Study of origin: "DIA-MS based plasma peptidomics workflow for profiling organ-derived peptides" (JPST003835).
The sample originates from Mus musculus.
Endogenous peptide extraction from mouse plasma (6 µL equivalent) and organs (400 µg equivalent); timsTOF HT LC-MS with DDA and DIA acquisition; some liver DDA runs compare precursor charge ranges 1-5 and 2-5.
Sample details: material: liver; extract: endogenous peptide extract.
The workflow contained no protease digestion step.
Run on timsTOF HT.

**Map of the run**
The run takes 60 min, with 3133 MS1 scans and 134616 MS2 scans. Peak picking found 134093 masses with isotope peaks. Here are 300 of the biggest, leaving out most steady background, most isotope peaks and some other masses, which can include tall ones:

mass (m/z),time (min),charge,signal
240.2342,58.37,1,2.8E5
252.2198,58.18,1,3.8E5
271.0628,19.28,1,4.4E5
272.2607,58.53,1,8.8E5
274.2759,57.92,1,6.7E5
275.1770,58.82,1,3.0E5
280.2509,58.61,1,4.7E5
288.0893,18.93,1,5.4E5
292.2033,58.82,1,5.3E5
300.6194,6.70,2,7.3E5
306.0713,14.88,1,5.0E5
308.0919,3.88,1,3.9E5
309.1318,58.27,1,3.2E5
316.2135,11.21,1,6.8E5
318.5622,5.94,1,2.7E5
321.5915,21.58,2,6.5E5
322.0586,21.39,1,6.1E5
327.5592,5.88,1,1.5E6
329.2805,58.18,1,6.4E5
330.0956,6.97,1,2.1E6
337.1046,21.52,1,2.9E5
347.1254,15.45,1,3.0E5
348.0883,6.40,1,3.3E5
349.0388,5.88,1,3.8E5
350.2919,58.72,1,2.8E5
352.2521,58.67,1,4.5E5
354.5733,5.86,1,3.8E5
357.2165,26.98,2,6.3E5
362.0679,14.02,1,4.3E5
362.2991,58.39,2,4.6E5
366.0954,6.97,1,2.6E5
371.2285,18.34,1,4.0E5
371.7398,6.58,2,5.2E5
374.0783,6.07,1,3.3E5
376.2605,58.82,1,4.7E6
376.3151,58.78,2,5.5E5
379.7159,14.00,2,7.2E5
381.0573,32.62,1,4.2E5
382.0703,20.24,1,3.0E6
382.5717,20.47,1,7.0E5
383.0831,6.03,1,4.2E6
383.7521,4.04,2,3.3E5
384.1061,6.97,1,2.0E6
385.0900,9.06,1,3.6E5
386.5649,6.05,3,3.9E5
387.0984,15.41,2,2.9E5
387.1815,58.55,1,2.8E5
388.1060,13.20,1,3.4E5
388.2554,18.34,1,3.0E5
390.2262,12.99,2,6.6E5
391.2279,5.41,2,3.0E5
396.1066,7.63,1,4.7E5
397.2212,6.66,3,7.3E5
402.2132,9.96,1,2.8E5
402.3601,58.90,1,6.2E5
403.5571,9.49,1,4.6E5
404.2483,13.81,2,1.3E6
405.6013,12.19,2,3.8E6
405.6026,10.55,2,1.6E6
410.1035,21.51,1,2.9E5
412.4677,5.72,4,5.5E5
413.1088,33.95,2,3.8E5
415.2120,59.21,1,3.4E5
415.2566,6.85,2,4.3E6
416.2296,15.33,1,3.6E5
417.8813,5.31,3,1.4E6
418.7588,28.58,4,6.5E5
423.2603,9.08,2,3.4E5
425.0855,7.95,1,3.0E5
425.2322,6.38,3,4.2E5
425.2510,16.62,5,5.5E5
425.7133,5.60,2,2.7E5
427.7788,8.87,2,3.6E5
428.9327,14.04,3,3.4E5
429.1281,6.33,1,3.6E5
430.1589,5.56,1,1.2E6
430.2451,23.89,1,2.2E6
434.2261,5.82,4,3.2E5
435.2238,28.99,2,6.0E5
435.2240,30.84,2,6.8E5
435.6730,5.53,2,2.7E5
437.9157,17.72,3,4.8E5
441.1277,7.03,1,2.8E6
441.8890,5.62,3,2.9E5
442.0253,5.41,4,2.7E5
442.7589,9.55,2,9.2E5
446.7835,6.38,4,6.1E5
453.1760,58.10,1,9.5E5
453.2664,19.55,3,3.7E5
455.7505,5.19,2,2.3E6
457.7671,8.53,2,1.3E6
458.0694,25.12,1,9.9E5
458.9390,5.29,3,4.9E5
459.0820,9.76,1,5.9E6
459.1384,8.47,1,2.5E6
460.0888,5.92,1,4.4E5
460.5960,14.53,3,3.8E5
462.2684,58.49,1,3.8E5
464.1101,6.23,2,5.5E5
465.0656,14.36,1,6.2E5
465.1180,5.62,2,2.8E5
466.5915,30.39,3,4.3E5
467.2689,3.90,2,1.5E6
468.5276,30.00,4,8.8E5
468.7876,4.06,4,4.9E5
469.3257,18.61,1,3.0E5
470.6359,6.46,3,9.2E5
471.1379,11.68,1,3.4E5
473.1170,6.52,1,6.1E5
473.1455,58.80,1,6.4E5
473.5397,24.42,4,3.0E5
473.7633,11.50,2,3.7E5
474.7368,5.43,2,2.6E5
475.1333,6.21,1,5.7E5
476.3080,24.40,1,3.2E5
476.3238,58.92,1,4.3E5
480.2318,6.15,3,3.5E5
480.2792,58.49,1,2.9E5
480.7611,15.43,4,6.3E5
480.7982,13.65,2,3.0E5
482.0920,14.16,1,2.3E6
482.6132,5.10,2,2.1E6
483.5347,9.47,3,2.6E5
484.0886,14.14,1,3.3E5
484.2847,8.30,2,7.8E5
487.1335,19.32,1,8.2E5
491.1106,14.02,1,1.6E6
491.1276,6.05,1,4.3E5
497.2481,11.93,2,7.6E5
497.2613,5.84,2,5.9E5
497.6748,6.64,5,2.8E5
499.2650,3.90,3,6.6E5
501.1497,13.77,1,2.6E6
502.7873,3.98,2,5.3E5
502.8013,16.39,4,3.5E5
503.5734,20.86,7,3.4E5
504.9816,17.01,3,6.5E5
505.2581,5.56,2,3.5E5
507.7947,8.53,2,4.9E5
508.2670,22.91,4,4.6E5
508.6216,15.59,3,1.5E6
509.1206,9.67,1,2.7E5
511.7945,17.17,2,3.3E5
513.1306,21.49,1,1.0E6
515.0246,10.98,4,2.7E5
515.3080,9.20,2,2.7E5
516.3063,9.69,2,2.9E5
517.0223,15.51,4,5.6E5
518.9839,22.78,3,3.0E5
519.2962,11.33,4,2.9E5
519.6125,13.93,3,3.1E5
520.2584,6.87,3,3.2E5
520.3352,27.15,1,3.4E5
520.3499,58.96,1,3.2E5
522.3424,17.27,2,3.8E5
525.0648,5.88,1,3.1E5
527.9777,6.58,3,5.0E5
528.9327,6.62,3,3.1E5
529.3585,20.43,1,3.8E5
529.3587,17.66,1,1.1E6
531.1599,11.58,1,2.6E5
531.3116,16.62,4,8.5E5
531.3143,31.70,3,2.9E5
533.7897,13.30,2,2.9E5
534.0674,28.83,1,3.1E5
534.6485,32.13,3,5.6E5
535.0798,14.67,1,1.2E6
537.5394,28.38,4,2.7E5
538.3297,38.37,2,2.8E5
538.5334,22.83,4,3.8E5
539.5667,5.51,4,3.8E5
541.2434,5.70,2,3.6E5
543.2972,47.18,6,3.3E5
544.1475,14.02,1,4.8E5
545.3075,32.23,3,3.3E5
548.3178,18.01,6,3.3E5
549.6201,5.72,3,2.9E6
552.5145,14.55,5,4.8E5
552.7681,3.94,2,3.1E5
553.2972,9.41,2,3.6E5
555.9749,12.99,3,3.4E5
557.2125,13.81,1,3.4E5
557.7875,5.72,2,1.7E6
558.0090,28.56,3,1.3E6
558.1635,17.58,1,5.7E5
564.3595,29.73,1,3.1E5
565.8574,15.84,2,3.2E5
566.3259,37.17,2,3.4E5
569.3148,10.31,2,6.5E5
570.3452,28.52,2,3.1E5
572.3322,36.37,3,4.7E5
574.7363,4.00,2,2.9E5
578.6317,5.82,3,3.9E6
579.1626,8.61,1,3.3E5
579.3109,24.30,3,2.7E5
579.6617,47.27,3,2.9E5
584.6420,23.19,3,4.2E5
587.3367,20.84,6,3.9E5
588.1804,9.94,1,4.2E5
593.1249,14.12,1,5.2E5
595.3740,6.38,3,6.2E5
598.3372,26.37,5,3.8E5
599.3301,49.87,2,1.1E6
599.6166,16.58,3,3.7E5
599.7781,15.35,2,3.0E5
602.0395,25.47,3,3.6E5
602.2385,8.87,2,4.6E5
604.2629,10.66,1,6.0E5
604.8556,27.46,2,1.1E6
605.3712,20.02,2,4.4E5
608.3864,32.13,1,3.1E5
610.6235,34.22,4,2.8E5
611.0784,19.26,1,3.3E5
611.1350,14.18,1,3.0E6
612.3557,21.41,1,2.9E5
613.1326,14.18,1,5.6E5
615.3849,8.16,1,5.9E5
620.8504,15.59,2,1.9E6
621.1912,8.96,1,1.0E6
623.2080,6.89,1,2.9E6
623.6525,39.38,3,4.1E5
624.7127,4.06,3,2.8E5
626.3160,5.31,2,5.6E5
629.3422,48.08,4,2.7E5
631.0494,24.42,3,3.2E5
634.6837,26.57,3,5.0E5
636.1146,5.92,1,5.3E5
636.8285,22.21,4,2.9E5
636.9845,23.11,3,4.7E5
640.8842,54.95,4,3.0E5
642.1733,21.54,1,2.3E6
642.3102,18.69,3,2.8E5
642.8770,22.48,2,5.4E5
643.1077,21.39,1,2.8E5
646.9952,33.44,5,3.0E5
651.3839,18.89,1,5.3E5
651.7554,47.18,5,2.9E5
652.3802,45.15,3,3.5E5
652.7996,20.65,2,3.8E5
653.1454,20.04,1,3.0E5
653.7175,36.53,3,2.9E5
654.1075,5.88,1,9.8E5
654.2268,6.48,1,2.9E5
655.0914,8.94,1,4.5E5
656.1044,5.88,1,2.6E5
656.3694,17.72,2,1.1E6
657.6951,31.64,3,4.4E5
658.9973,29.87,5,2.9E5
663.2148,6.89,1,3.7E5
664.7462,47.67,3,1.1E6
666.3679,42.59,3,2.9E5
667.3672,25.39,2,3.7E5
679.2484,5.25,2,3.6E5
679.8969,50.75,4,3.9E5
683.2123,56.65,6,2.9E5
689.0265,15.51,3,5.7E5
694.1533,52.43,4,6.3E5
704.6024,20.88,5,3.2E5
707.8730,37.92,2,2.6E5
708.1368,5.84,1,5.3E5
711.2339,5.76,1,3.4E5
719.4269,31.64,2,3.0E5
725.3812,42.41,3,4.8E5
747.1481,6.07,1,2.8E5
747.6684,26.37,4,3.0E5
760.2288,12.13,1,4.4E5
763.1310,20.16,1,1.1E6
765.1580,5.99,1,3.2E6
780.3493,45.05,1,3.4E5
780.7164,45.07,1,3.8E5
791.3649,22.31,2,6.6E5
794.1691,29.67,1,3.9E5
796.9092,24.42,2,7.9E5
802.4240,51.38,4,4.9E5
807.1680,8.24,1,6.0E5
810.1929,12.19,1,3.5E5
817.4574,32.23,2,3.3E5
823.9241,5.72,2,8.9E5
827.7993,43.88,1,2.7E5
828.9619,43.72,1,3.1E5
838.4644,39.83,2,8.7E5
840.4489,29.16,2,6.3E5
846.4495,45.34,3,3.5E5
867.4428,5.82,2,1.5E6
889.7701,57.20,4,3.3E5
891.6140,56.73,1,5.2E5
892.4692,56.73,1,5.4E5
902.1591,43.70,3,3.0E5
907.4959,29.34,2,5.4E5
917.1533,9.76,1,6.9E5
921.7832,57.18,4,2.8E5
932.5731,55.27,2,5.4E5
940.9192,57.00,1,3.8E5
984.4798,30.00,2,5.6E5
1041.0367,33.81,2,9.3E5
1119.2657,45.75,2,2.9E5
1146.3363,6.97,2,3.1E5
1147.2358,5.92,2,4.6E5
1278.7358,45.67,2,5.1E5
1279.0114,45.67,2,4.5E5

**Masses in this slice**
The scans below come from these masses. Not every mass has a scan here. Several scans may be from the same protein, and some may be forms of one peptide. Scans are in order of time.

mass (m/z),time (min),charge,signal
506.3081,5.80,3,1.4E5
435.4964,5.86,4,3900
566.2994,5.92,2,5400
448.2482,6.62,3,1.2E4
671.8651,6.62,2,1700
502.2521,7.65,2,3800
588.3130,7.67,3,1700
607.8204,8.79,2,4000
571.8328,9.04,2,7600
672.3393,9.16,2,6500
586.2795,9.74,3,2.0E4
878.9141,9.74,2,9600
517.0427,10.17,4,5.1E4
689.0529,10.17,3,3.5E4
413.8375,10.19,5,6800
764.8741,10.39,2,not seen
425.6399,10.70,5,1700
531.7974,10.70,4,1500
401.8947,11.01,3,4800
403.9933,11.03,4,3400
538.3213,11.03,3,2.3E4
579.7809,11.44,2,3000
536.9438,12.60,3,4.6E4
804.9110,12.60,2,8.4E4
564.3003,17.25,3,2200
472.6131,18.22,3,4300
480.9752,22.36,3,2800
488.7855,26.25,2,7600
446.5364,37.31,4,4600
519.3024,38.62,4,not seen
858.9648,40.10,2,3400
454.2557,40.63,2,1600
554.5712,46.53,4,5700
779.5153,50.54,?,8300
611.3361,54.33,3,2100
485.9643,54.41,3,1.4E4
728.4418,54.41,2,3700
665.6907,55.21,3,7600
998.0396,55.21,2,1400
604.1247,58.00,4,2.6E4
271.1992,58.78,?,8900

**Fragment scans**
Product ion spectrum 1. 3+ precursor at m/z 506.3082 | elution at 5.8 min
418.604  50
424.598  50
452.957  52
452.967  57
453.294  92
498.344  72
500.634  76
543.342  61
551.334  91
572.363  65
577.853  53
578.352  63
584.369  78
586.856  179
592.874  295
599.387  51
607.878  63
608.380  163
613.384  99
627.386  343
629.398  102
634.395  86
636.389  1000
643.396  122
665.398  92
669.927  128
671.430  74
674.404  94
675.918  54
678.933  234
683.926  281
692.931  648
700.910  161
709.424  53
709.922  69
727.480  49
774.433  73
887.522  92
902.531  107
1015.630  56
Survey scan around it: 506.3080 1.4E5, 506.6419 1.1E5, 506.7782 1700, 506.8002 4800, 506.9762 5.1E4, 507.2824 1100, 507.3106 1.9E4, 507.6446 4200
Assignments: 709.42 y13++ | 498.34 b5 | 599.39 b6 +T | 727.48 b7 +K | 592.87 b11++ | 636.39 b12++ +S | 692.93 b13++ +I | 665.40 y12-NH3++ | 700.91 y13-NH3++ | 627.39 b12-H2O++ | 683.93 b13-H2O++ | 500.63 precursor-NH3+++ | 709.92 y13++ M+1
Peptide call: VAAKKTKKSLESIN
Chance of being right: 0.99
From: Large ribosomal subunit protein eL30 (Rpl30, P62889)

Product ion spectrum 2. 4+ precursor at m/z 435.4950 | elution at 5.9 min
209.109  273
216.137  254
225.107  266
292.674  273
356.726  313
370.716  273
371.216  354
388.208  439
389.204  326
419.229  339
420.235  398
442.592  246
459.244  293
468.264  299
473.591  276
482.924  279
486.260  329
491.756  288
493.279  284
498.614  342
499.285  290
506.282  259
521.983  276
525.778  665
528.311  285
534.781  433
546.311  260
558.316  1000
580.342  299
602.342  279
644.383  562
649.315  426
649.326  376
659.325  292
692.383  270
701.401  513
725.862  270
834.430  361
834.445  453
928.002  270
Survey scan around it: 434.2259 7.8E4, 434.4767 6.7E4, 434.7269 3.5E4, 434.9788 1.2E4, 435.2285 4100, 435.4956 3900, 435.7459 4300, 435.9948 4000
Assignments: 649.33 y7 | 834.45 y9 +GK | 486.26 y10++ +H | 534.78 y11++ +P | 388.21 b3 +LHH | 459.24 b4 +A | 558.32 b5 +V | 525.78 y11-H2O++ | 420.24 int(PHGK)
Peptide call: LHHAVIPHGKGGRSSVS
Chance of being right: 0.90
From: NADH dehydrogenase [ubiquinone] 1 alpha subcomplex subunit 9, mitochondrial (Ndufa9, Q9DC69)

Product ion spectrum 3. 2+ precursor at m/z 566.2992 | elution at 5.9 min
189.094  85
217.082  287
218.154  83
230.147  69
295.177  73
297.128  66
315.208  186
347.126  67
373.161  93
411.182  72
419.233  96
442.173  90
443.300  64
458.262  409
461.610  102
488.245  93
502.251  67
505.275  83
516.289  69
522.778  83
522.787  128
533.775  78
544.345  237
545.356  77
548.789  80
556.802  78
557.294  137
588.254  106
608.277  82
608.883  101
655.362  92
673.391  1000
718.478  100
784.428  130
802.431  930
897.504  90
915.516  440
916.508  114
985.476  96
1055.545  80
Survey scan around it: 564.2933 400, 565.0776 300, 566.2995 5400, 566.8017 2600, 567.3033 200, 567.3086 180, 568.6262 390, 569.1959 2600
Assignments: 218.15 y2 +AK | 315.21 y3 +P | 443.30 y4 +K | 544.35 y5 +T | 673.39 y6 +E | 802.43 y7 +E | 915.52 y8 +I | 458.26 y8++ | 522.78 y9++ +E | 217.08 b2 +SE | 588.25 b5 +IEE | 985.48 b9 | 784.43 y7-H2O | 897.50 y8-H2O | 557.29 precursor-H2O++
Peptide call: SEIEETKPAK
Chance of being right: 0.99
From: NADH dehydrogenase [ubiquinone] 1 alpha subcomplex subunit 9, mitochondrial (Ndufa9, Q9DC69)

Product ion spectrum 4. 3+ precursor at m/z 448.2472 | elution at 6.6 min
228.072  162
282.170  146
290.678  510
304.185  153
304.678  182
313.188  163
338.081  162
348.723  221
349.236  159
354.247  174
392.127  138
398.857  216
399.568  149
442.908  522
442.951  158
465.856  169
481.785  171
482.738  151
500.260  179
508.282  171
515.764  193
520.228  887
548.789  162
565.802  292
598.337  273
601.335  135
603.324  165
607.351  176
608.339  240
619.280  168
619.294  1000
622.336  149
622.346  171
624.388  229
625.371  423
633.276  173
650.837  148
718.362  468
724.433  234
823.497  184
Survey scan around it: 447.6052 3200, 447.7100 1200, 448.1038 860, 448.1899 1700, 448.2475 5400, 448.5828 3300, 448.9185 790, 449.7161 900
Assignments: 392.13 y3 +EDE | 520.23 y4 +K | 619.29 y5 +V | 718.36 y6 +V | 625.37 b6 | 313.19 b6++ | 724.43 b7 +V | 823.50 b8 +V | 598.34 b11++ +KED | 508.28 b5-H2O | 607.35 b6-H2O | 608.34 b6-NH3 | 304.19 b6-H2O++ | 304.68 b6-NH3++
Peptide call: KGKPDVVVKEDE
Chance of being right: 0.90
From: Acetyl-CoA acetyltransferase, mitochondrial (Acat1, Q8QZT1)

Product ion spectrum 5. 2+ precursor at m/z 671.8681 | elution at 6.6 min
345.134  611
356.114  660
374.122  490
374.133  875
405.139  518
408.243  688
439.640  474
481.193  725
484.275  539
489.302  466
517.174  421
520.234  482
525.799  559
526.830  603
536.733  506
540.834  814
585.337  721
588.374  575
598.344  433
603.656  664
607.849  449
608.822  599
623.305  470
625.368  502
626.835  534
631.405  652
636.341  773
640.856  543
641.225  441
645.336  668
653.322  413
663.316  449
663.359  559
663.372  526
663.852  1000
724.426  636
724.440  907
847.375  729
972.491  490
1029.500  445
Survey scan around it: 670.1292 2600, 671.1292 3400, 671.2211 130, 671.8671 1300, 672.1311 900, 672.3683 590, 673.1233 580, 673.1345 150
Same neutral mass as scan 4, in a different charge state and at about the same time. Recurring here: that scan's b6, b7, b11++ and y4.
Assignments: 520.23 y4 | 1029.50 y9 | 625.37 b6 | 724.44 b7 +V | 540.83 b10++ +VKE | 598.34 b11++ +D | 374.12 y3-H2O | 663.36 precursor-NH3++
Peptide call: KGKPDVVVKEDE
Chance of being right: 0.95
From: Acetyl-CoA acetyltransferase, mitochondrial (Acat1, Q8QZT1)

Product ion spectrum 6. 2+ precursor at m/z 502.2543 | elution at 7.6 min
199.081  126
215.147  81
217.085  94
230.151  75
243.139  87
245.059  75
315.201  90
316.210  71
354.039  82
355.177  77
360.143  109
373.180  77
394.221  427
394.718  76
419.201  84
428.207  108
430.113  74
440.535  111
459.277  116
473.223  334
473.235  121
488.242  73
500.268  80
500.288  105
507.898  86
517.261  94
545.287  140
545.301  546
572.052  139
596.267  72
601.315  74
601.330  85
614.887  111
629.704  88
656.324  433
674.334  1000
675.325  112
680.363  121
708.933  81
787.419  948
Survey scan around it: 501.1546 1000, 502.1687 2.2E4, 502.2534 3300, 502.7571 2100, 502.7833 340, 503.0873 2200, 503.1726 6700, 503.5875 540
Against scan 3, this peptide measures about 128.09 Da lighter. Shared peaks include scan 3's b2. Moved by the same mass, divided by the ion's charge: scan 3's y4 to 315.20 (y3 here), y7 to 674.33 (y6 here), y8 to 787.42 (y7 here), y8++ to 394.22 (y7++ here).
Assignments: 315.20 y3 +KPA | 545.29 y5 +ET | 674.33 y6 +E | 787.42 y7 +I | 394.22 y7++ | 217.09 b2 +SE | 656.32 y6-H2O | 230.15 int(TK) | 473.22 int(IEET)
Peptide call: SEIEETKPA
Chance of being right: 0.99
From: NADH dehydrogenase [ubiquinone] 1 alpha subcomplex subunit 9, mitochondrial (Ndufa9, Q9DC69)

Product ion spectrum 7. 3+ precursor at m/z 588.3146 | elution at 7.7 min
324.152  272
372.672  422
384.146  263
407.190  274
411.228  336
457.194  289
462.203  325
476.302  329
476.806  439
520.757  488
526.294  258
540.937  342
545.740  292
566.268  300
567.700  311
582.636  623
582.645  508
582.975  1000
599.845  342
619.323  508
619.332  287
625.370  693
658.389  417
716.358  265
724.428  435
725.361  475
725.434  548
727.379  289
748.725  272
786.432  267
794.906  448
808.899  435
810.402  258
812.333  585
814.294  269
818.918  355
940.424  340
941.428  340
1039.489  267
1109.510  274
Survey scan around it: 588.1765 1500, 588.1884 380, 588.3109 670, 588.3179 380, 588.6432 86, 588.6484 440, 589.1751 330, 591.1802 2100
Against scan 5, the neutral mass is about 420.20 Da heavier. Shared peaks include that scan's b6 and b7. Moved by the same mass: scan 5's y4 to 940.42 (y7 here).
Assignments: 812.33 y6 | 940.42 y7 +K | 1039.49 y8 +V | 619.32 y10++ +VV | 725.36 y12++ +PD | 526.29 b5 | 625.37 b6 +V | 724.43 b7 +V | 476.30 b9++ +VK | 727.38 b13++ | 808.90 b14++ +Y | 462.20 y7-NH3++ | 716.36 y12-H2O++ | 582.64 precursor-NH3+++ | 582.98 precursor-NH3+++ M+1 | 941.43 y7 M+1
Peptide call: KGKPDVVVKEDEEYK
Chance of being right: 0.99
From: Acetyl-CoA acetyltransferase, mitochondrial (Acat1, Q8QZT1)

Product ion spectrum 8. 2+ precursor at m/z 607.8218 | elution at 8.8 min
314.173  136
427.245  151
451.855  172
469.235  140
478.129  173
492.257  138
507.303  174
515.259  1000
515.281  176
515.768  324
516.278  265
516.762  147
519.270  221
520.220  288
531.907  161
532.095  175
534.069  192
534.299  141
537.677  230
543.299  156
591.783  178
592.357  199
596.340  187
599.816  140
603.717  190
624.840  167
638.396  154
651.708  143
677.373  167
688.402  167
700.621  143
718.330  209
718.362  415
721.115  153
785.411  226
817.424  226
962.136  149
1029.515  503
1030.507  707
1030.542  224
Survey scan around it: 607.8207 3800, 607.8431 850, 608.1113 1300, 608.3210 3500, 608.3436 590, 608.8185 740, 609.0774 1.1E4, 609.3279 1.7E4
Compared with scan 4, the neutral mass is about 128.09 Da lighter. The peaks in common include scan 4's y4 and y6. Moved by the same mass, divided by the ion's charge: scan 4's b7 to 596.34 (b6 here), b11++ to 534.30 (b10++ here).
Assignments: 520.22 y4 | 718.36 y6 +VV | 817.42 y7 +V | 1029.52 y9 +PD | 515.26 y9++ | 596.34 b6 | 534.30 b10++ | 314.17 int(DVV)
Peptide call: GKPDVVVKEDE
Chance of being right: 0.99
From: Acetyl-CoA acetyltransferase, mitochondrial (Acat1, Q8QZT1)

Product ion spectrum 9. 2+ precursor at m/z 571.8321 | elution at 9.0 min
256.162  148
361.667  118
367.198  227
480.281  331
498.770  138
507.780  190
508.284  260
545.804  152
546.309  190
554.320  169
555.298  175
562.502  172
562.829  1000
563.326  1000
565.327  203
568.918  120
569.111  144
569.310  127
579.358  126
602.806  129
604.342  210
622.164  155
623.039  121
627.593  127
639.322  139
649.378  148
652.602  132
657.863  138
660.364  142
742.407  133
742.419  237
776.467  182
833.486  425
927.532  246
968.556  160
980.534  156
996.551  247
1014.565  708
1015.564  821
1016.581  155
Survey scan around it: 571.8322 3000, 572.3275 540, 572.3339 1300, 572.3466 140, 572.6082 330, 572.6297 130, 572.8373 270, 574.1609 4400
Assignments: 367.20 y3 +GYK | 480.28 y4 +L | 579.36 y5 +V | 742.42 y6 +Y | 927.53 y8 +GK | 1014.57 y9 +S | 507.78 y9++ | 776.47 b7 | 833.49 b8 +G | 996.55 b9 +Y | 546.31 b5-H2O | 968.56 a9 | 562.83 precursor-H2O++ | 563.33 precursor-NH3++ | 1015.56 y9 M+1
Peptide call: KSGKYVLGYK
Chance of being right: 0.99
From: Large ribosomal subunit protein eL30 (Rpl30, P62889)

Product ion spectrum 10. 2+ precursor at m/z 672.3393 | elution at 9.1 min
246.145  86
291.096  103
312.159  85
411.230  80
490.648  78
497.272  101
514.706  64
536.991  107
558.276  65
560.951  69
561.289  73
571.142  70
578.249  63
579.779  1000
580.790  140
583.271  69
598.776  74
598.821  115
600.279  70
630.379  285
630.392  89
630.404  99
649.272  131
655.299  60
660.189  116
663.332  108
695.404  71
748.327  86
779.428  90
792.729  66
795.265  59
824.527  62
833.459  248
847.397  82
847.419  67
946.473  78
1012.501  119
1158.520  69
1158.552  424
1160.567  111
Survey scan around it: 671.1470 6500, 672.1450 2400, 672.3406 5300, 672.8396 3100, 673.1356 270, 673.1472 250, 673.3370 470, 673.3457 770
Against scan 8, the neutral mass is about 129.03 Da heavier. Moved by the same mass, divided by the ion's charge: scan 8's b10++ to 598.82 (b11++ here), y6 to 847.40 (y7 here), y7 to 946.47 (y8 here), y9 to 1158.55 (y10 here), y9++ to 579.78 (y10++ here).
Assignments: 649.27 y5 | 748.33 y6 +V | 847.40 y7 +V | 946.47 y8 +V | 1158.55 y10 +PD | 579.78 y10++ | 497.27 b5 | 695.40 b7 +VV | 598.82 b11++ | 663.33 precursor-H2O++
Peptide call: GKPDVVVKEDEE
Chance of being right: 0.99
From: Acetyl-CoA acetyltransferase, mitochondrial (Acat1, Q8QZT1)

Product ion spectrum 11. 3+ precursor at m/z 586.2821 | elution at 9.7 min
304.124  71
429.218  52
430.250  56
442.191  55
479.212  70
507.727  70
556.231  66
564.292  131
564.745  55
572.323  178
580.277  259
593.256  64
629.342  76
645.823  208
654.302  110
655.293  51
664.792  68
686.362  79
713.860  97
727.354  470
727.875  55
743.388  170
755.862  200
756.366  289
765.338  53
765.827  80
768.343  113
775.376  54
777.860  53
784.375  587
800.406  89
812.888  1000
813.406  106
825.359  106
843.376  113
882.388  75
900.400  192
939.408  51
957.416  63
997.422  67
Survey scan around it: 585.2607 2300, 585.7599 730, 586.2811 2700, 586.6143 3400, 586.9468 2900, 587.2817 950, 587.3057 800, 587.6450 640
Assignments: 304.12 y4 | 843.38 y8 | 900.40 y9 +G | 957.42 y10 +G | 479.21 y10++ | 507.73 y11++ +G | 564.75 y13++ +GG | 593.26 y14++ +G | 765.34 y18++ | 430.25 b4 | 572.32 b6 +AA | 629.34 b7 +G | 686.36 b8 +G | 743.39 b9 +G | 800.41 b10 +G | 429.22 b11++ +G | 564.29 b14++ +GGR | 645.82 b15++ +Y | 727.35 b16++ +Y | 755.86 b17++ +G | 784.38 b18++ +G | 812.89 b19++ +G | 442.19 y9-NH3++ | 997.42 y11-NH3 | 556.23 y13-NH3++ | 775.38 b18-H2O++ | 580.28 precursor-H2O+++ | 756.37 b17++ M+1
Peptide call: VKMAAAGGGGGGGRYYGGGN
Chance of being right: 0.99
From: Heterogeneous nuclear ribonucleoprotein L (Hnrnpl, Q8R081)

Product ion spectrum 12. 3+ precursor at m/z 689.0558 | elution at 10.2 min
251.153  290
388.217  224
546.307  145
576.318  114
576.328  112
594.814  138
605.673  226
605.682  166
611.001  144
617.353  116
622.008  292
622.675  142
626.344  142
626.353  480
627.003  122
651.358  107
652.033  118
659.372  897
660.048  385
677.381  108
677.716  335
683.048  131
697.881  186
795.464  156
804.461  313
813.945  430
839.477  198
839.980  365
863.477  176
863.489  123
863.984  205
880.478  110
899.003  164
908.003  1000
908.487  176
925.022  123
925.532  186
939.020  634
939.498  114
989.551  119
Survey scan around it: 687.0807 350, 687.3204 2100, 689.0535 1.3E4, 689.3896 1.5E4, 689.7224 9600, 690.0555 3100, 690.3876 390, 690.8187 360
Assignments: 697.88 y15++ | 839.48 y18++ +AVI | 908.00 y19++ +H | 605.67 y19+++ | 651.36 y20+++ +H | 251.15 b2 +LH | 388.22 b3 +H | 939.02 b19++ | 899.00 y19-H2O++ | 880.48 b18-H2O++ | 683.05 precursor-H2O+++ | 839.98 y18++ M+1
Peptide call: LHHAVIPHGKGGRSSVSGVVA
Chance of being right: 0.60
From: NADH dehydrogenase [ubiquinone] 1 alpha subcomplex subunit 9, mitochondrial (Ndufa9, Q9DC69), if the peptide is right

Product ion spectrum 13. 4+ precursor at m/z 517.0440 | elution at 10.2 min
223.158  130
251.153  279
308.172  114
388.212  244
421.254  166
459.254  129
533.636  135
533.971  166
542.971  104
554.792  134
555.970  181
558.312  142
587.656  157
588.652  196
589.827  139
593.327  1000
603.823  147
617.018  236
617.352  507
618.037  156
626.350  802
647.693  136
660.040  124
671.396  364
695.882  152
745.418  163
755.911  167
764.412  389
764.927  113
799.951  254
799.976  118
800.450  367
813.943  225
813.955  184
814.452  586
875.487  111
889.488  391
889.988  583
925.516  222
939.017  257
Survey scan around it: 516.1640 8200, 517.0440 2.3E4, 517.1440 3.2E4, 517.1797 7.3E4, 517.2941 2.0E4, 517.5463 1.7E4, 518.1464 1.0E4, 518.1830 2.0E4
Against scan 2, the neutral mass is about 326.20 Da heavier. The peaks in common include that scan's b3, b4 and b5.
Assignments: 251.15 b2 +LH | 388.21 b3 +H | 459.25 b4 +A | 558.31 b5 +V | 671.40 b6 +I | 889.49 b18++ | 593.33 b18+++ | 939.02 b19++ +V | 626.35 b19+++ | 745.42 y16-H2O++ | 223.16 a2 | 308.17 int(HAV) | 889.99 b18++ M+1
Peptide call: LHHAVIPHGKGGRSSVSGVVA
Chance of being right: 0.90
From: NADH dehydrogenase [ubiquinone] 1 alpha subcomplex subunit 9, mitochondrial (Ndufa9, Q9DC69)

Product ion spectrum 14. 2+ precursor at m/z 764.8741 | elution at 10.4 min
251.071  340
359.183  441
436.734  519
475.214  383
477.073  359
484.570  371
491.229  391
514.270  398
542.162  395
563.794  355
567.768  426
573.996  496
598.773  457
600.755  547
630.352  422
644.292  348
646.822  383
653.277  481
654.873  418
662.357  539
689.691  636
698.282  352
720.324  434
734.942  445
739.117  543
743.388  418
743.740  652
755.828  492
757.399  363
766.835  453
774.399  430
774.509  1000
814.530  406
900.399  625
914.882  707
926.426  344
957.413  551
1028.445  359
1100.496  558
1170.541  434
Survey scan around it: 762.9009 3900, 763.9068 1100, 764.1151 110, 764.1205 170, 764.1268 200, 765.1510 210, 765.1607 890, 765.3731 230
Assignments: 900.40 y10 | 957.41 y11 +G | 1028.45 y12 +A | 1170.54 y14 +AA | 743.39 b9
Peptide call: VKMAAAGGGGGGGRYYG
Chance of being right: 0.90
From: Heterogeneous nuclear ribonucleoprotein L (Hnrnpl, Q8R081)

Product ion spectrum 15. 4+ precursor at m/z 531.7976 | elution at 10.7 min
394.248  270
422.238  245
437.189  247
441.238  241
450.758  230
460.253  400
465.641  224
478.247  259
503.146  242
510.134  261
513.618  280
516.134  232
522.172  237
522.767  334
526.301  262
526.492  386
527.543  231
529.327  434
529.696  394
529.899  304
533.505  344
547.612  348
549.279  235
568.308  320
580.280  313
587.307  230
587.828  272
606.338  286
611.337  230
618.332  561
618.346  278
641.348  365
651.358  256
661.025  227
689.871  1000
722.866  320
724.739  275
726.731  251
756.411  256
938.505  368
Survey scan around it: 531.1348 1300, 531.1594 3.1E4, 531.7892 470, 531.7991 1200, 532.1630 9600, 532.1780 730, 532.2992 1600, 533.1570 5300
Assignments: 441.24 y7++ | 938.51 y8 +G | 526.30 y9++ +L | 641.35 y11++ +ET | 689.87 y12++ +P | 460.25 y12+++ | 618.33 b5 | 422.24 b7++ +KP | 568.31 y10-NH3++ | 478.25 b8-NH3++ | 527.54 precursor-NH3++++
Peptide call: RFEGKKPETLGSNTRLYK
Chance of being right: 0.90
From: UDP-glucuronosyltransferase (Ugt2b34, Q8K154)

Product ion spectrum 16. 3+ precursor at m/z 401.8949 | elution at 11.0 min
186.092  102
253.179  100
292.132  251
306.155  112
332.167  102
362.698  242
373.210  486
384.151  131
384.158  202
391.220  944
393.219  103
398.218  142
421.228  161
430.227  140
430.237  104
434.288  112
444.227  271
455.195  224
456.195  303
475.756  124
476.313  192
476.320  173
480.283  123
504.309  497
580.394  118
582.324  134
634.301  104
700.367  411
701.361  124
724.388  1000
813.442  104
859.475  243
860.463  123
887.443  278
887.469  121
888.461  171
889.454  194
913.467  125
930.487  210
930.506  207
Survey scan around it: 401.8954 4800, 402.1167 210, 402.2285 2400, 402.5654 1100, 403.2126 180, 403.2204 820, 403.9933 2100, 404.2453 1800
Assignments: 480.28 y4 | 700.37 y6 +YG | 813.44 y7 +I | 475.76 y8++ +H | 391.22 b3 +RPH | 504.31 b4 +I | 724.39 b6 +YG | 362.70 b6++ | 887.44 b7 +Y | 444.23 b7++ | 373.21 b3-H2O | 384.16 int(YGY) | 455.20 int(YGYA)
Peptide call: RPHIYGYAVK
Chance of being right: 0.99
From: Thiol methyltransferase 1A2 (Tmt1a2, Q76I24)

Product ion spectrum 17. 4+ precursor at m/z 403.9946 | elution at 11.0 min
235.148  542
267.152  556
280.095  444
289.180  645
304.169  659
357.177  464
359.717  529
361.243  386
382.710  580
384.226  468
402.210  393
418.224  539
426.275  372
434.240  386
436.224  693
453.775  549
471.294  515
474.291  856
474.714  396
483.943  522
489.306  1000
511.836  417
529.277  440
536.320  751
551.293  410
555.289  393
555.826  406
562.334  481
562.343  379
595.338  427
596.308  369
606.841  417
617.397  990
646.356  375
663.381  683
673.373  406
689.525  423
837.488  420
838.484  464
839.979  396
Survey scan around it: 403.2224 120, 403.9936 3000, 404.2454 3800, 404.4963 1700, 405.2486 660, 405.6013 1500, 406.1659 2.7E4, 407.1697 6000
Assignments: 361.24 y3 +TLK | 489.31 y4 +Q | 617.40 y5 +K | 837.49 y7 +GY | 663.38 b6 | 471.29 y4-H2O | 384.23 b4-NH3 | 646.36 b6-NH3
Peptide call: KSGKYVLGYKQTLK
Chance of being right: 0.90
From: Large ribosomal subunit protein eL30 (Rpl30, P62889)

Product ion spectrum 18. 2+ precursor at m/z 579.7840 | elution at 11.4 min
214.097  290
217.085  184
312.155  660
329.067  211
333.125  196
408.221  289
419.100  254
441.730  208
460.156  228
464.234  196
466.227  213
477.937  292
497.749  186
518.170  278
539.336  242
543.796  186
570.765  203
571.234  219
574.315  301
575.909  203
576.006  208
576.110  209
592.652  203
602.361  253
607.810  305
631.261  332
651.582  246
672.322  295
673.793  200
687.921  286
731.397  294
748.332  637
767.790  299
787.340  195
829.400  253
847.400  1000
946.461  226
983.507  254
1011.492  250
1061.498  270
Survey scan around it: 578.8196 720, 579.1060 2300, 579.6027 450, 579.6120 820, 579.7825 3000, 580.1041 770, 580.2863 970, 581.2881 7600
Relative to scan 10, this peptide measures about 185.11 Da lighter. Shared peaks include scan 10's y6, y7 and y8. Shifted by that mass: scan 10's b5 to 312.16 (b3 here).
Assignments: 748.33 y6 | 847.40 y7 +V | 946.46 y8 +V | 1061.50 y9 +D | 312.16 b3 +PDV | 441.73 b8++ | 1011.49 b9 +E | 631.26 y5-H2O | 829.40 y7-H2O | 570.77 precursor-H2O++
Peptide call: PDVVVKEDEE
Chance of being right: 0.95
From: Acetyl-CoA acetyltransferase, mitochondrial (Acat1, Q8QZT1)

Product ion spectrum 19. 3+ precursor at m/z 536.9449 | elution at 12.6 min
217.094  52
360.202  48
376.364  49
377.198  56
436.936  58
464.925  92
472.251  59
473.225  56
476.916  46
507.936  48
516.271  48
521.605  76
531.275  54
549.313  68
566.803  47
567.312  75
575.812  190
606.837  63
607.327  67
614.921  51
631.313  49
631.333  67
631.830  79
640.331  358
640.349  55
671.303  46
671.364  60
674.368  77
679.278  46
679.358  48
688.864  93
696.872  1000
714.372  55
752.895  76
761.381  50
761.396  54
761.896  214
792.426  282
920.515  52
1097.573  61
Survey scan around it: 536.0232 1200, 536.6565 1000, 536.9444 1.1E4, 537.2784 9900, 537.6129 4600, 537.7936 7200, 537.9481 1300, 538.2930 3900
Compared with scan 3, this peptide measures about 477.23 Da heavier. Shifted by that mass, divided by the ion's charge: scan 3's y3 to 792.43 (y7 here), y4 to 920.52 (y8 here), y8++ to 696.87 (y12++ here), y9++ to 761.40 (y13++ here).
Assignments: 792.43 y7 | 920.52 y8 +K | 575.81 y10++ +ET | 640.33 y11++ +E | 696.87 y12++ +I | 761.40 y13++ +E | 714.37 b13++ | 566.80 y10-H2O++ | 473.23 int(IEET)
Peptide call: SEIEETKPAKTVNY
Chance of being right: 0.99
From: NADH dehydrogenase [ubiquinone] 1 alpha subcomplex subunit 9, mitochondrial (Ndufa9, Q9DC69)

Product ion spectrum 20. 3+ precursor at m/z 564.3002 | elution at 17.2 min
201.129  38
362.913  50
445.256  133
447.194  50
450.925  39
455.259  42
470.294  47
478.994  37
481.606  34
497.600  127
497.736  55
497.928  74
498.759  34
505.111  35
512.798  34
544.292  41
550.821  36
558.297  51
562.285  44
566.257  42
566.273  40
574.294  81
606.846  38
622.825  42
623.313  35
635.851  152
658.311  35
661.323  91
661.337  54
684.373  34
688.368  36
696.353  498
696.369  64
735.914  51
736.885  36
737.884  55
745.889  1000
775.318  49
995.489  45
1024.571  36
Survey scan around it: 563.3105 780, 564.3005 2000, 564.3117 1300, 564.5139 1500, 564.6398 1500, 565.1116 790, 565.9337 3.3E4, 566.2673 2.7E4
Assignments: 566.27 y9++ | 622.83 y10++ +L | 696.35 y11++ +F | 745.89 y12++ +V | 735.91 b12++ | 736.89 y12-H2O++ | 558.30 precursor-H2O+++
Peptide call: SIVFLHMKEKEKSD
Chance of being right: 0.90
From: Dolichyl-diphosphooligosaccharide--protein glycosyltransferase 48 kDa subunit (Ddost, O54734)

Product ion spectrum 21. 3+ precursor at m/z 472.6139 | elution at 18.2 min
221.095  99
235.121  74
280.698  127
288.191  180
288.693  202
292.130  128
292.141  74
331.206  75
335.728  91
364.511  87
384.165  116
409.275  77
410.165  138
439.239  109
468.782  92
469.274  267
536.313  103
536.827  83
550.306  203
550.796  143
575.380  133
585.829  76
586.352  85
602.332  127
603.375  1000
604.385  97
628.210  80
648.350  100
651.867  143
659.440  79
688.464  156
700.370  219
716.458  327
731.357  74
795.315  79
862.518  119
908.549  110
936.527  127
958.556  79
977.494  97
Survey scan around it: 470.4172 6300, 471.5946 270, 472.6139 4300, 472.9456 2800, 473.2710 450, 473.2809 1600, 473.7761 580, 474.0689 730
Against scan 16, the neutral mass is about 212.16 Da heavier. The peaks in common include that scan's y6. Moved by the same mass, divided by the ion's charge: scan 16's b3 to 603.38 (b5 here), b4 to 716.46 (b6 here), b6 to 936.53 (b8 here), b6++ to 468.78 (b8++ here), b7++ to 550.31 (b9++ here).
Assignments: 700.37 y6 | 602.33 y10++ | 651.87 y11++ +V | 603.38 b5 | 716.46 b6 +I | 936.53 b8 +YG | 468.78 b8++ | 550.31 b9++ +Y | 585.83 b10++ +A | 586.35 b5-NH3 | 575.38 a5 | 688.46 a6 | 908.55 a8 | 221.10 int(YG) | 235.12 int(PH) | 292.13 int(GYA) | 731.36 int(PHIYGY)
Peptide call: LVRPHIYGYAVK
Chance of being right: 0.99
From: Thiol methyltransferase 1A2 (Tmt1a2, Q76I24)

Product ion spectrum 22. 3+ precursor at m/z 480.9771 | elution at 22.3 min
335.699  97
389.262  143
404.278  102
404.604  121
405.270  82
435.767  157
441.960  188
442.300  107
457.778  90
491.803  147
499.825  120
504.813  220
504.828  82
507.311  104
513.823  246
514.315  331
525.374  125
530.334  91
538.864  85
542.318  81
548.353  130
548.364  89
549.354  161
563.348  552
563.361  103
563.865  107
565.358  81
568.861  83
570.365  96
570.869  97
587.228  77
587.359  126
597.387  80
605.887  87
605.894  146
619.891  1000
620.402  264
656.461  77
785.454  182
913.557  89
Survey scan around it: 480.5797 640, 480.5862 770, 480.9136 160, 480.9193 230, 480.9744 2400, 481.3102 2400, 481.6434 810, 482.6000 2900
Assignments: 656.46 y6 | 785.45 b7 | 913.56 b8 +K | 513.82 b9++ +L | 563.35 b10++ +V | 619.89 b11++ +I | 504.81 b9-H2O++
Peptide call: MIRQGKAKLVILA
Chance of being right: 0.90
From: Large ribosomal subunit protein eL30 (Rpl30, P62889)

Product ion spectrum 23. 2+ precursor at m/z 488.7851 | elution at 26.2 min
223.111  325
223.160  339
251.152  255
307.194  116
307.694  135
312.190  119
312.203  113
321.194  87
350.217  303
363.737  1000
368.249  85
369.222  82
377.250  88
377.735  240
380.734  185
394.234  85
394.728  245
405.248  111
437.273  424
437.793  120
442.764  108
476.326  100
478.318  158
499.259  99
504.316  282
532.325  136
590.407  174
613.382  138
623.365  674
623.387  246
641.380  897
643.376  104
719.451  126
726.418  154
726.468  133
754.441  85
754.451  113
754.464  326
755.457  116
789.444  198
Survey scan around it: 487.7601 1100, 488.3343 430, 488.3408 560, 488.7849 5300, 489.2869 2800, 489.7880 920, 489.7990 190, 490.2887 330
Assignments: 223.11 y2 +FG | 499.26 y4 +YI | 726.42 y6 +VK | 251.15 b2 +HL | 350.22 b3 +V | 478.32 b4 +K | 641.38 b5 +Y | 321.19 b5++ | 754.46 b6 +I | 377.74 b6++ | 623.37 b5-H2O | 312.19 b5-H2O++ | 369.22 b6-NH3++ | 442.76 b7-NH3++ | 223.16 a2 | 613.38 a5 | 726.47 a6
Peptide call: HLVKYIFG
Chance of being right: 0.98
From: NADH dehydrogenase [ubiquinone] 1 alpha subcomplex subunit 9, mitochondrial (Ndufa9, Q9DC69)

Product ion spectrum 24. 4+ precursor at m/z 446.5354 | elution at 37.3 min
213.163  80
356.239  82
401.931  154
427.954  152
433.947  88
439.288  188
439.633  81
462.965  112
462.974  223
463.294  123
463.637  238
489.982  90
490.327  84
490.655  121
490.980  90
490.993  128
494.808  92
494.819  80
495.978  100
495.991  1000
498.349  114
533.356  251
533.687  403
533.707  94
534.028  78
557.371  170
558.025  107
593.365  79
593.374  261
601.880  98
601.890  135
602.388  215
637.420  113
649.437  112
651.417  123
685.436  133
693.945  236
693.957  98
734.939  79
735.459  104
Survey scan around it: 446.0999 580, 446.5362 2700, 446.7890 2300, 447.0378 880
Assignments: 498.35 y4 | 533.36 y9++ | 601.88 y10++ +H | 439.29 y11+++ +L | 693.95 y12++ +A | 462.97 y12+++ | 495.99 y13+++ +V | 533.69 y14+++ +L | 557.37 y15+++ +A | 637.42 y5-NH3 | 593.37 y10-NH3++ | 685.44 y12-NH3++
Peptide call: (ac)-AALVALHGVVRRPLLR
Chance of being right: 0.99
From: Acetyl-CoA acetyltransferase, mitochondrial (Acat1, Q8QZT1)

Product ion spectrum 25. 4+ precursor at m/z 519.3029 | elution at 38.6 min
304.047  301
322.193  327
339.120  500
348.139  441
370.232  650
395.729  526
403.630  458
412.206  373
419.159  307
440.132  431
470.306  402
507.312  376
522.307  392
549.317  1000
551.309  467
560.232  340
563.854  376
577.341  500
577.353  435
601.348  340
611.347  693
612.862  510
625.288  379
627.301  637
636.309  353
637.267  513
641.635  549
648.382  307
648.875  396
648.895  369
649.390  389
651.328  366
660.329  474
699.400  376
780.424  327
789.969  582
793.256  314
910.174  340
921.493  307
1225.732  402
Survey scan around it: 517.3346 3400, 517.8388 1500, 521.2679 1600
Assignments: 322.19 y2 +FR | 549.32 y5 +GGL | 648.38 y6 +V | 921.49 y9 +AAM | 395.73 b7++ | 577.34 b10++ +IHL | 612.86 b11++ +A
Peptide call: KVQPTHVIHLAAMVGGLFR
Chance of being right: 0.90
From: GDP-L-fucose synthase (Gfus, P23591)

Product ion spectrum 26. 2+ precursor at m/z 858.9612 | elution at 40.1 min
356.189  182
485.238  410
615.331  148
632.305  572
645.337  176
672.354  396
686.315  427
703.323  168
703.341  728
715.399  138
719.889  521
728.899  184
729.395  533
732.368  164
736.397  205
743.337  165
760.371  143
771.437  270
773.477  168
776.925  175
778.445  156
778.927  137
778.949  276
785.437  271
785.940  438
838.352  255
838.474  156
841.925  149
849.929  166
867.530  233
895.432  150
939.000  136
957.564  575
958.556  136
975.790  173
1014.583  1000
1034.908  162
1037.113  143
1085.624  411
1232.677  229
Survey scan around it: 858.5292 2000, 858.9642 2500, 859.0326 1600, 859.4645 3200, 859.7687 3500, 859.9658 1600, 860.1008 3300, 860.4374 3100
Assignments: 773.48 y7 | 957.56 y9 +PS | 1014.58 y10 +G | 1085.62 y11 +A | 1232.68 y12 +F | 356.19 b3 +NLQ | 485.24 b4 +E | 632.31 b5 +F | 703.34 b6 +A | 760.37 b7 +G | 672.35 b13++ | 728.90 b14++ +L | 785.44 b15++ +L | 736.40 y14-H2O++ | 686.32 b6-NH3 | 743.34 b7-NH3 | 719.89 b14-H2O++ | 776.93 b15-NH3++ | 732.37 a7 | 785.94 b15++ M+1
Peptide call: NLQEFAGPSGKLTLLE
Chance of being right: 0.99
From: Thiol methyltransferase 1A2 (Tmt1a2, Q76I24)

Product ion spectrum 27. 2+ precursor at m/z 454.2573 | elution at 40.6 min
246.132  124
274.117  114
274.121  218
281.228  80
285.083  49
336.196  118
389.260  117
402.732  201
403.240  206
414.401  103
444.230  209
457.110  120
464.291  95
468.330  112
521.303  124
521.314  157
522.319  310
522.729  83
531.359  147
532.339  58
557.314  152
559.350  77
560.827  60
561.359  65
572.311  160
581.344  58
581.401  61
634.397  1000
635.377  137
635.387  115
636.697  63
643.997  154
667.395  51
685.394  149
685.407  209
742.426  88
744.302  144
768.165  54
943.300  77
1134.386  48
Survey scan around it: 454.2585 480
Assignments: 336.20 y3 +LFG | 464.29 y4 +K | 521.30 y5 +G | 634.40 y6 +I | 274.12 b2 +SW | 444.23 b4 +IG | 572.31 b5 +K | 685.41 b6 +L | 667.40 b6-H2O | 389.26 int(KLF)
Peptide call: SWIGKLFG
Chance of being right: 0.99
From: NADH dehydrogenase [ubiquinone] 1 alpha subcomplex subunit 9, mitochondrial (Ndufa9, Q9DC69)

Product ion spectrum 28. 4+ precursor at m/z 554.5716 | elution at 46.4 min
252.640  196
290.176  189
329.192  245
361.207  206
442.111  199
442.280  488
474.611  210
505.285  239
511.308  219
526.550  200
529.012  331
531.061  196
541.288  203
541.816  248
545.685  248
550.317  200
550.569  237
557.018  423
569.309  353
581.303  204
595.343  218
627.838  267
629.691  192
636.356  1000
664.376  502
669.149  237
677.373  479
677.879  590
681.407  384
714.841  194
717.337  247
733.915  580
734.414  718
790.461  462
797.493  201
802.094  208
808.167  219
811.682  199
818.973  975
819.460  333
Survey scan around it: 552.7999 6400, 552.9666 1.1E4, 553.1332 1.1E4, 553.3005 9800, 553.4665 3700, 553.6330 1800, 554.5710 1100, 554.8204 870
Assignments: 329.19 y3 +GRP | 442.28 y4 +L | 290.18 y5++ +H | 636.36 y6 +G | 681.41 y19+++ | 511.31 y19++++ | 627.84 b11++ | 677.37 b12++ +V | 733.92 b13++ +L | 790.46 b14++ +L | 818.97 b15++ +G | 629.69 b17+++ +HL | 550.32 precursor-NH3++++ | 550.57 precursor-NH3++++ M+1 | 677.88 b12++ M+1 | 734.41 b13++ M+1
Peptide call: (ac)-MNLTRAGARLQVLLGHLGRP
Chance of being right: 0.90
From: Phytanoyl-CoA dioxygenase, peroxisomal (Phyh, O35386)

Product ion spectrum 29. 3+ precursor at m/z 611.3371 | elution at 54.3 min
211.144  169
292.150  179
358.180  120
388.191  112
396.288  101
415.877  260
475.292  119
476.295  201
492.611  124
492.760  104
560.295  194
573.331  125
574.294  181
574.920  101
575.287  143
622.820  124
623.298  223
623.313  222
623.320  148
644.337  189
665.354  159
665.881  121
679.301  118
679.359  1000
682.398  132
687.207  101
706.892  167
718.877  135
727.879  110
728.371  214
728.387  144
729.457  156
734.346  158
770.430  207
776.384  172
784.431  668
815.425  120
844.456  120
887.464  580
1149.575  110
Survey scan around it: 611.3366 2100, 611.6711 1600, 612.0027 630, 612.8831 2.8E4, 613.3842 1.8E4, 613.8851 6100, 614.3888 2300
Assignments: 475.29 y4 | 887.46 b7 | 492.76 b8++ +P | 574.29 b9++ +Y | 622.82 b10++ +P | 679.36 b11++ +L | 727.88 b12++ +P | 784.43 b13++ +L | 718.88 b12-H2O++ | 358.18 int(PYP) | 623.32 b10++ M+1 | 728.39 b12++ M+1
Peptide call: MTHRTFIPYPLPLFV
Chance of being right: 0.99
From: NADH dehydrogenase [ubiquinone] 1 alpha subcomplex subunit 9, mitochondrial (Ndufa9, Q9DC69)

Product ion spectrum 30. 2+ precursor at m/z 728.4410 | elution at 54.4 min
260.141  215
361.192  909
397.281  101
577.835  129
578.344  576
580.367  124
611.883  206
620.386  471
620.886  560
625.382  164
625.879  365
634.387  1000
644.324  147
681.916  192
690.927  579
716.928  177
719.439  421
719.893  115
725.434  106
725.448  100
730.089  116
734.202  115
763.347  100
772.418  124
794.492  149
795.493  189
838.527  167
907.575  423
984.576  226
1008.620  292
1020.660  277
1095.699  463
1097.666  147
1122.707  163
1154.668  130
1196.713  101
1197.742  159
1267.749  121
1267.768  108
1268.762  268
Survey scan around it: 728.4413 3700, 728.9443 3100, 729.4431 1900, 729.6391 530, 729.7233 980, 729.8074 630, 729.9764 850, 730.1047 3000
Assignments: 1095.70 y10 | 260.14 b2 +MK | 361.19 b3 +T | 644.32 b5 +PW | 772.42 b6 +K | 984.58 b8 +VL | 1097.67 b9 +L | 1154.67 b10 +G | 577.84 b10++ | 1267.77 b11 +L | 634.39 b11++ | 690.93 b12++ +L | 625.38 b11-H2O++ | 625.88 b11-NH3++ | 681.92 b12-H2O++ | 719.44 precursor-H2O++ | 397.28 int(LLGL)
Peptide call: MKTPWKVLLGLLG
Chance of being right: 0.99
From: Dipeptidyl peptidase 4 (Dpp4, P28843)

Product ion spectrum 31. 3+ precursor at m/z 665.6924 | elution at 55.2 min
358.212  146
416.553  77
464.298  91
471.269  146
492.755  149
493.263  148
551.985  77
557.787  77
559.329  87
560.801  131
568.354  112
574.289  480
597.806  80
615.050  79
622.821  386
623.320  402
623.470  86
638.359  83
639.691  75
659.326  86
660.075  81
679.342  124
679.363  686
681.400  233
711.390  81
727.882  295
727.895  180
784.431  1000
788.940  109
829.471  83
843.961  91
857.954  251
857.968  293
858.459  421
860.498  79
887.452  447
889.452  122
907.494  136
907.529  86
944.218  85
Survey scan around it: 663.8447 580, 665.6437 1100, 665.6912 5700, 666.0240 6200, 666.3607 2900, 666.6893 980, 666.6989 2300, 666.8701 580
Against scan 29, the neutral mass is about 163.07 Da heavier. Recurring here: that scan's b7, b8++, b9++, b10++, b11++, b12++ and b13++. Moved by the same mass: scan 29's y4 to 638.36 (y5 here).
Assignments: 638.36 y5 | 887.45 b7 | 492.76 b8++ +P | 574.29 b9++ +Y | 622.82 b10++ +P | 679.36 b11++ +L | 727.88 b12++ +P | 784.43 b13++ +L | 857.95 b14++ +F | 907.49 b15++ +V | 358.21 int(FIP) | 681.40 int(PYPLPL) | 623.32 b10++ M+1 | 858.46 b14++ M+1
Peptide call: MTHRTFIPYPLPLFVY
Chance of being right: 0.99
From: NADH dehydrogenase [ubiquinone] 1 alpha subcomplex subunit 9, mitochondrial (Ndufa9, Q9DC69)

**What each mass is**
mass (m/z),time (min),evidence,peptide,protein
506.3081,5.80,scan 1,VAAKKTKKSLESIN,Rpl30
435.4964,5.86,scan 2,LHHAVIPHGKGGRSSVS,Ndufa9
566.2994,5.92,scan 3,SEIEETKPAK,Ndufa9
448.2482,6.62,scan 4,KGKPDVVVKEDE,Acat1
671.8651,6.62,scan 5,KGKPDVVVKEDE,Acat1
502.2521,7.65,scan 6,SEIEETKPA,Ndufa9
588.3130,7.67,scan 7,KGKPDVVVKEDEEYK,Acat1
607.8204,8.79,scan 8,GKPDVVVKEDE,Acat1
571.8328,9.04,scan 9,KSGKYVLGYK,Rpl30
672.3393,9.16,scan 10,GKPDVVVKEDEE,Acat1
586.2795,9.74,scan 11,VKMAAAGGGGGGGRYYGGGN,Hnrnpl
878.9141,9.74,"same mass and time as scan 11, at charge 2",VKMAAAGGGGGGGRYYGGGN,Hnrnpl
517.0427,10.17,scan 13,LHHAVIPHGKGGRSSVSGVVA,Ndufa9
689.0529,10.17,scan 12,LHHAVIPHGKGGRSSVSGVVA (uncertain),"Ndufa9, if the peptide is right"
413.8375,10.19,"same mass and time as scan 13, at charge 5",LHHAVIPHGKGGRSSVSGVVA,Ndufa9
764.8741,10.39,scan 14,VKMAAAGGGGGGGRYYG,Hnrnpl
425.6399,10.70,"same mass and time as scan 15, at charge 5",RFEGKKPETLGSNTRLYK,Ugt2b34
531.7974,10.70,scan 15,RFEGKKPETLGSNTRLYK,Ugt2b34
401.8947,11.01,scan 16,RPHIYGYAVK,Tmt1a2
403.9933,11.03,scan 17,KSGKYVLGYKQTLK,Rpl30
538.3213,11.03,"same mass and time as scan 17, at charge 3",KSGKYVLGYKQTLK,Rpl30
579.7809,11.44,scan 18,PDVVVKEDEE,Acat1
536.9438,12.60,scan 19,SEIEETKPAKTVNY,Ndufa9
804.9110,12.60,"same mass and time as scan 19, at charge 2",SEIEETKPAKTVNY,Ndufa9
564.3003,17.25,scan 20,SIVFLHMKEKEKSD,Ddost
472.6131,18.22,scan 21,LVRPHIYGYAVK,Tmt1a2
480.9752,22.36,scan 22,MIRQGKAKLVILA,Rpl30
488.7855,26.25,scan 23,HLVKYIFG,Ndufa9
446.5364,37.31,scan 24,(ac)-AALVALHGVVRRPLLR,Acat1
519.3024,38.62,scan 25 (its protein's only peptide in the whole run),KVQPTHVIHLAAMVGGLFR,Gfus (rests on one peptide)
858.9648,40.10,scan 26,NLQEFAGPSGKLTLLE,Tmt1a2
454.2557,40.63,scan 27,SWIGKLFG,Ndufa9
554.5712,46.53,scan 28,(ac)-MNLTRAGARLQVLLGHLGRP,Phyh
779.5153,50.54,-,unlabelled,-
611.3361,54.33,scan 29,MTHRTFIPYPLPLFV,Ndufa9
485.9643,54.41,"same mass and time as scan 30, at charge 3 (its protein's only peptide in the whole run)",MKTPWKVLLGLLG,Dpp4 (rests on one peptide)
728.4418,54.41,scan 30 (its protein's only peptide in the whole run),MKTPWKVLLGLLG,Dpp4 (rests on one peptide)
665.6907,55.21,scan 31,MTHRTFIPYPLPLFVY,Ndufa9
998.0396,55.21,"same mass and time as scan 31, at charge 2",MTHRTFIPYPLPLFVY,Ndufa9
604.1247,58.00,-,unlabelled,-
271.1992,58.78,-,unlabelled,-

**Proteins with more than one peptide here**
- Scans 1, 9, 17 and 22: 4 peptides of Large ribosomal subunit protein eL30 (Rpl30, P62889). These scans cover residues 2-15 and 23-49 of its 115 residues.
- Scans 2, 3, 6, 13, 19, 23, 27, 29 and 31: 9 peptides of NADH dehydrogenase [ubiquinone] 1 alpha subcomplex subunit 9, mitochondrial (Ndufa9, Q9DC69). These scans cover residues 36-56, 275-306 and 364-377 of its 377 residues. Scan 12 may belong here too.
- Scans 4, 5, 7, 8, 10, 18 and 24: 6 peptides of Acetyl-CoA acetyltransferase, mitochondrial (Acat1, Q8QZT1). These scans cover residues 2-17 and 240-254 of its 424 residues.
- Scans 11 and 14: 2 peptides of Heterogeneous nuclear ribonucleoprotein L (Hnrnpl, Q8R081). These scans cover residues 33-52 of its 586 residues.
- Scans 16, 21 and 26: 3 peptides of Thiol methyltransferase 1A2 (Tmt1a2, Q76I24). These scans cover residues 61-76 and 233-244 of its 244 residues.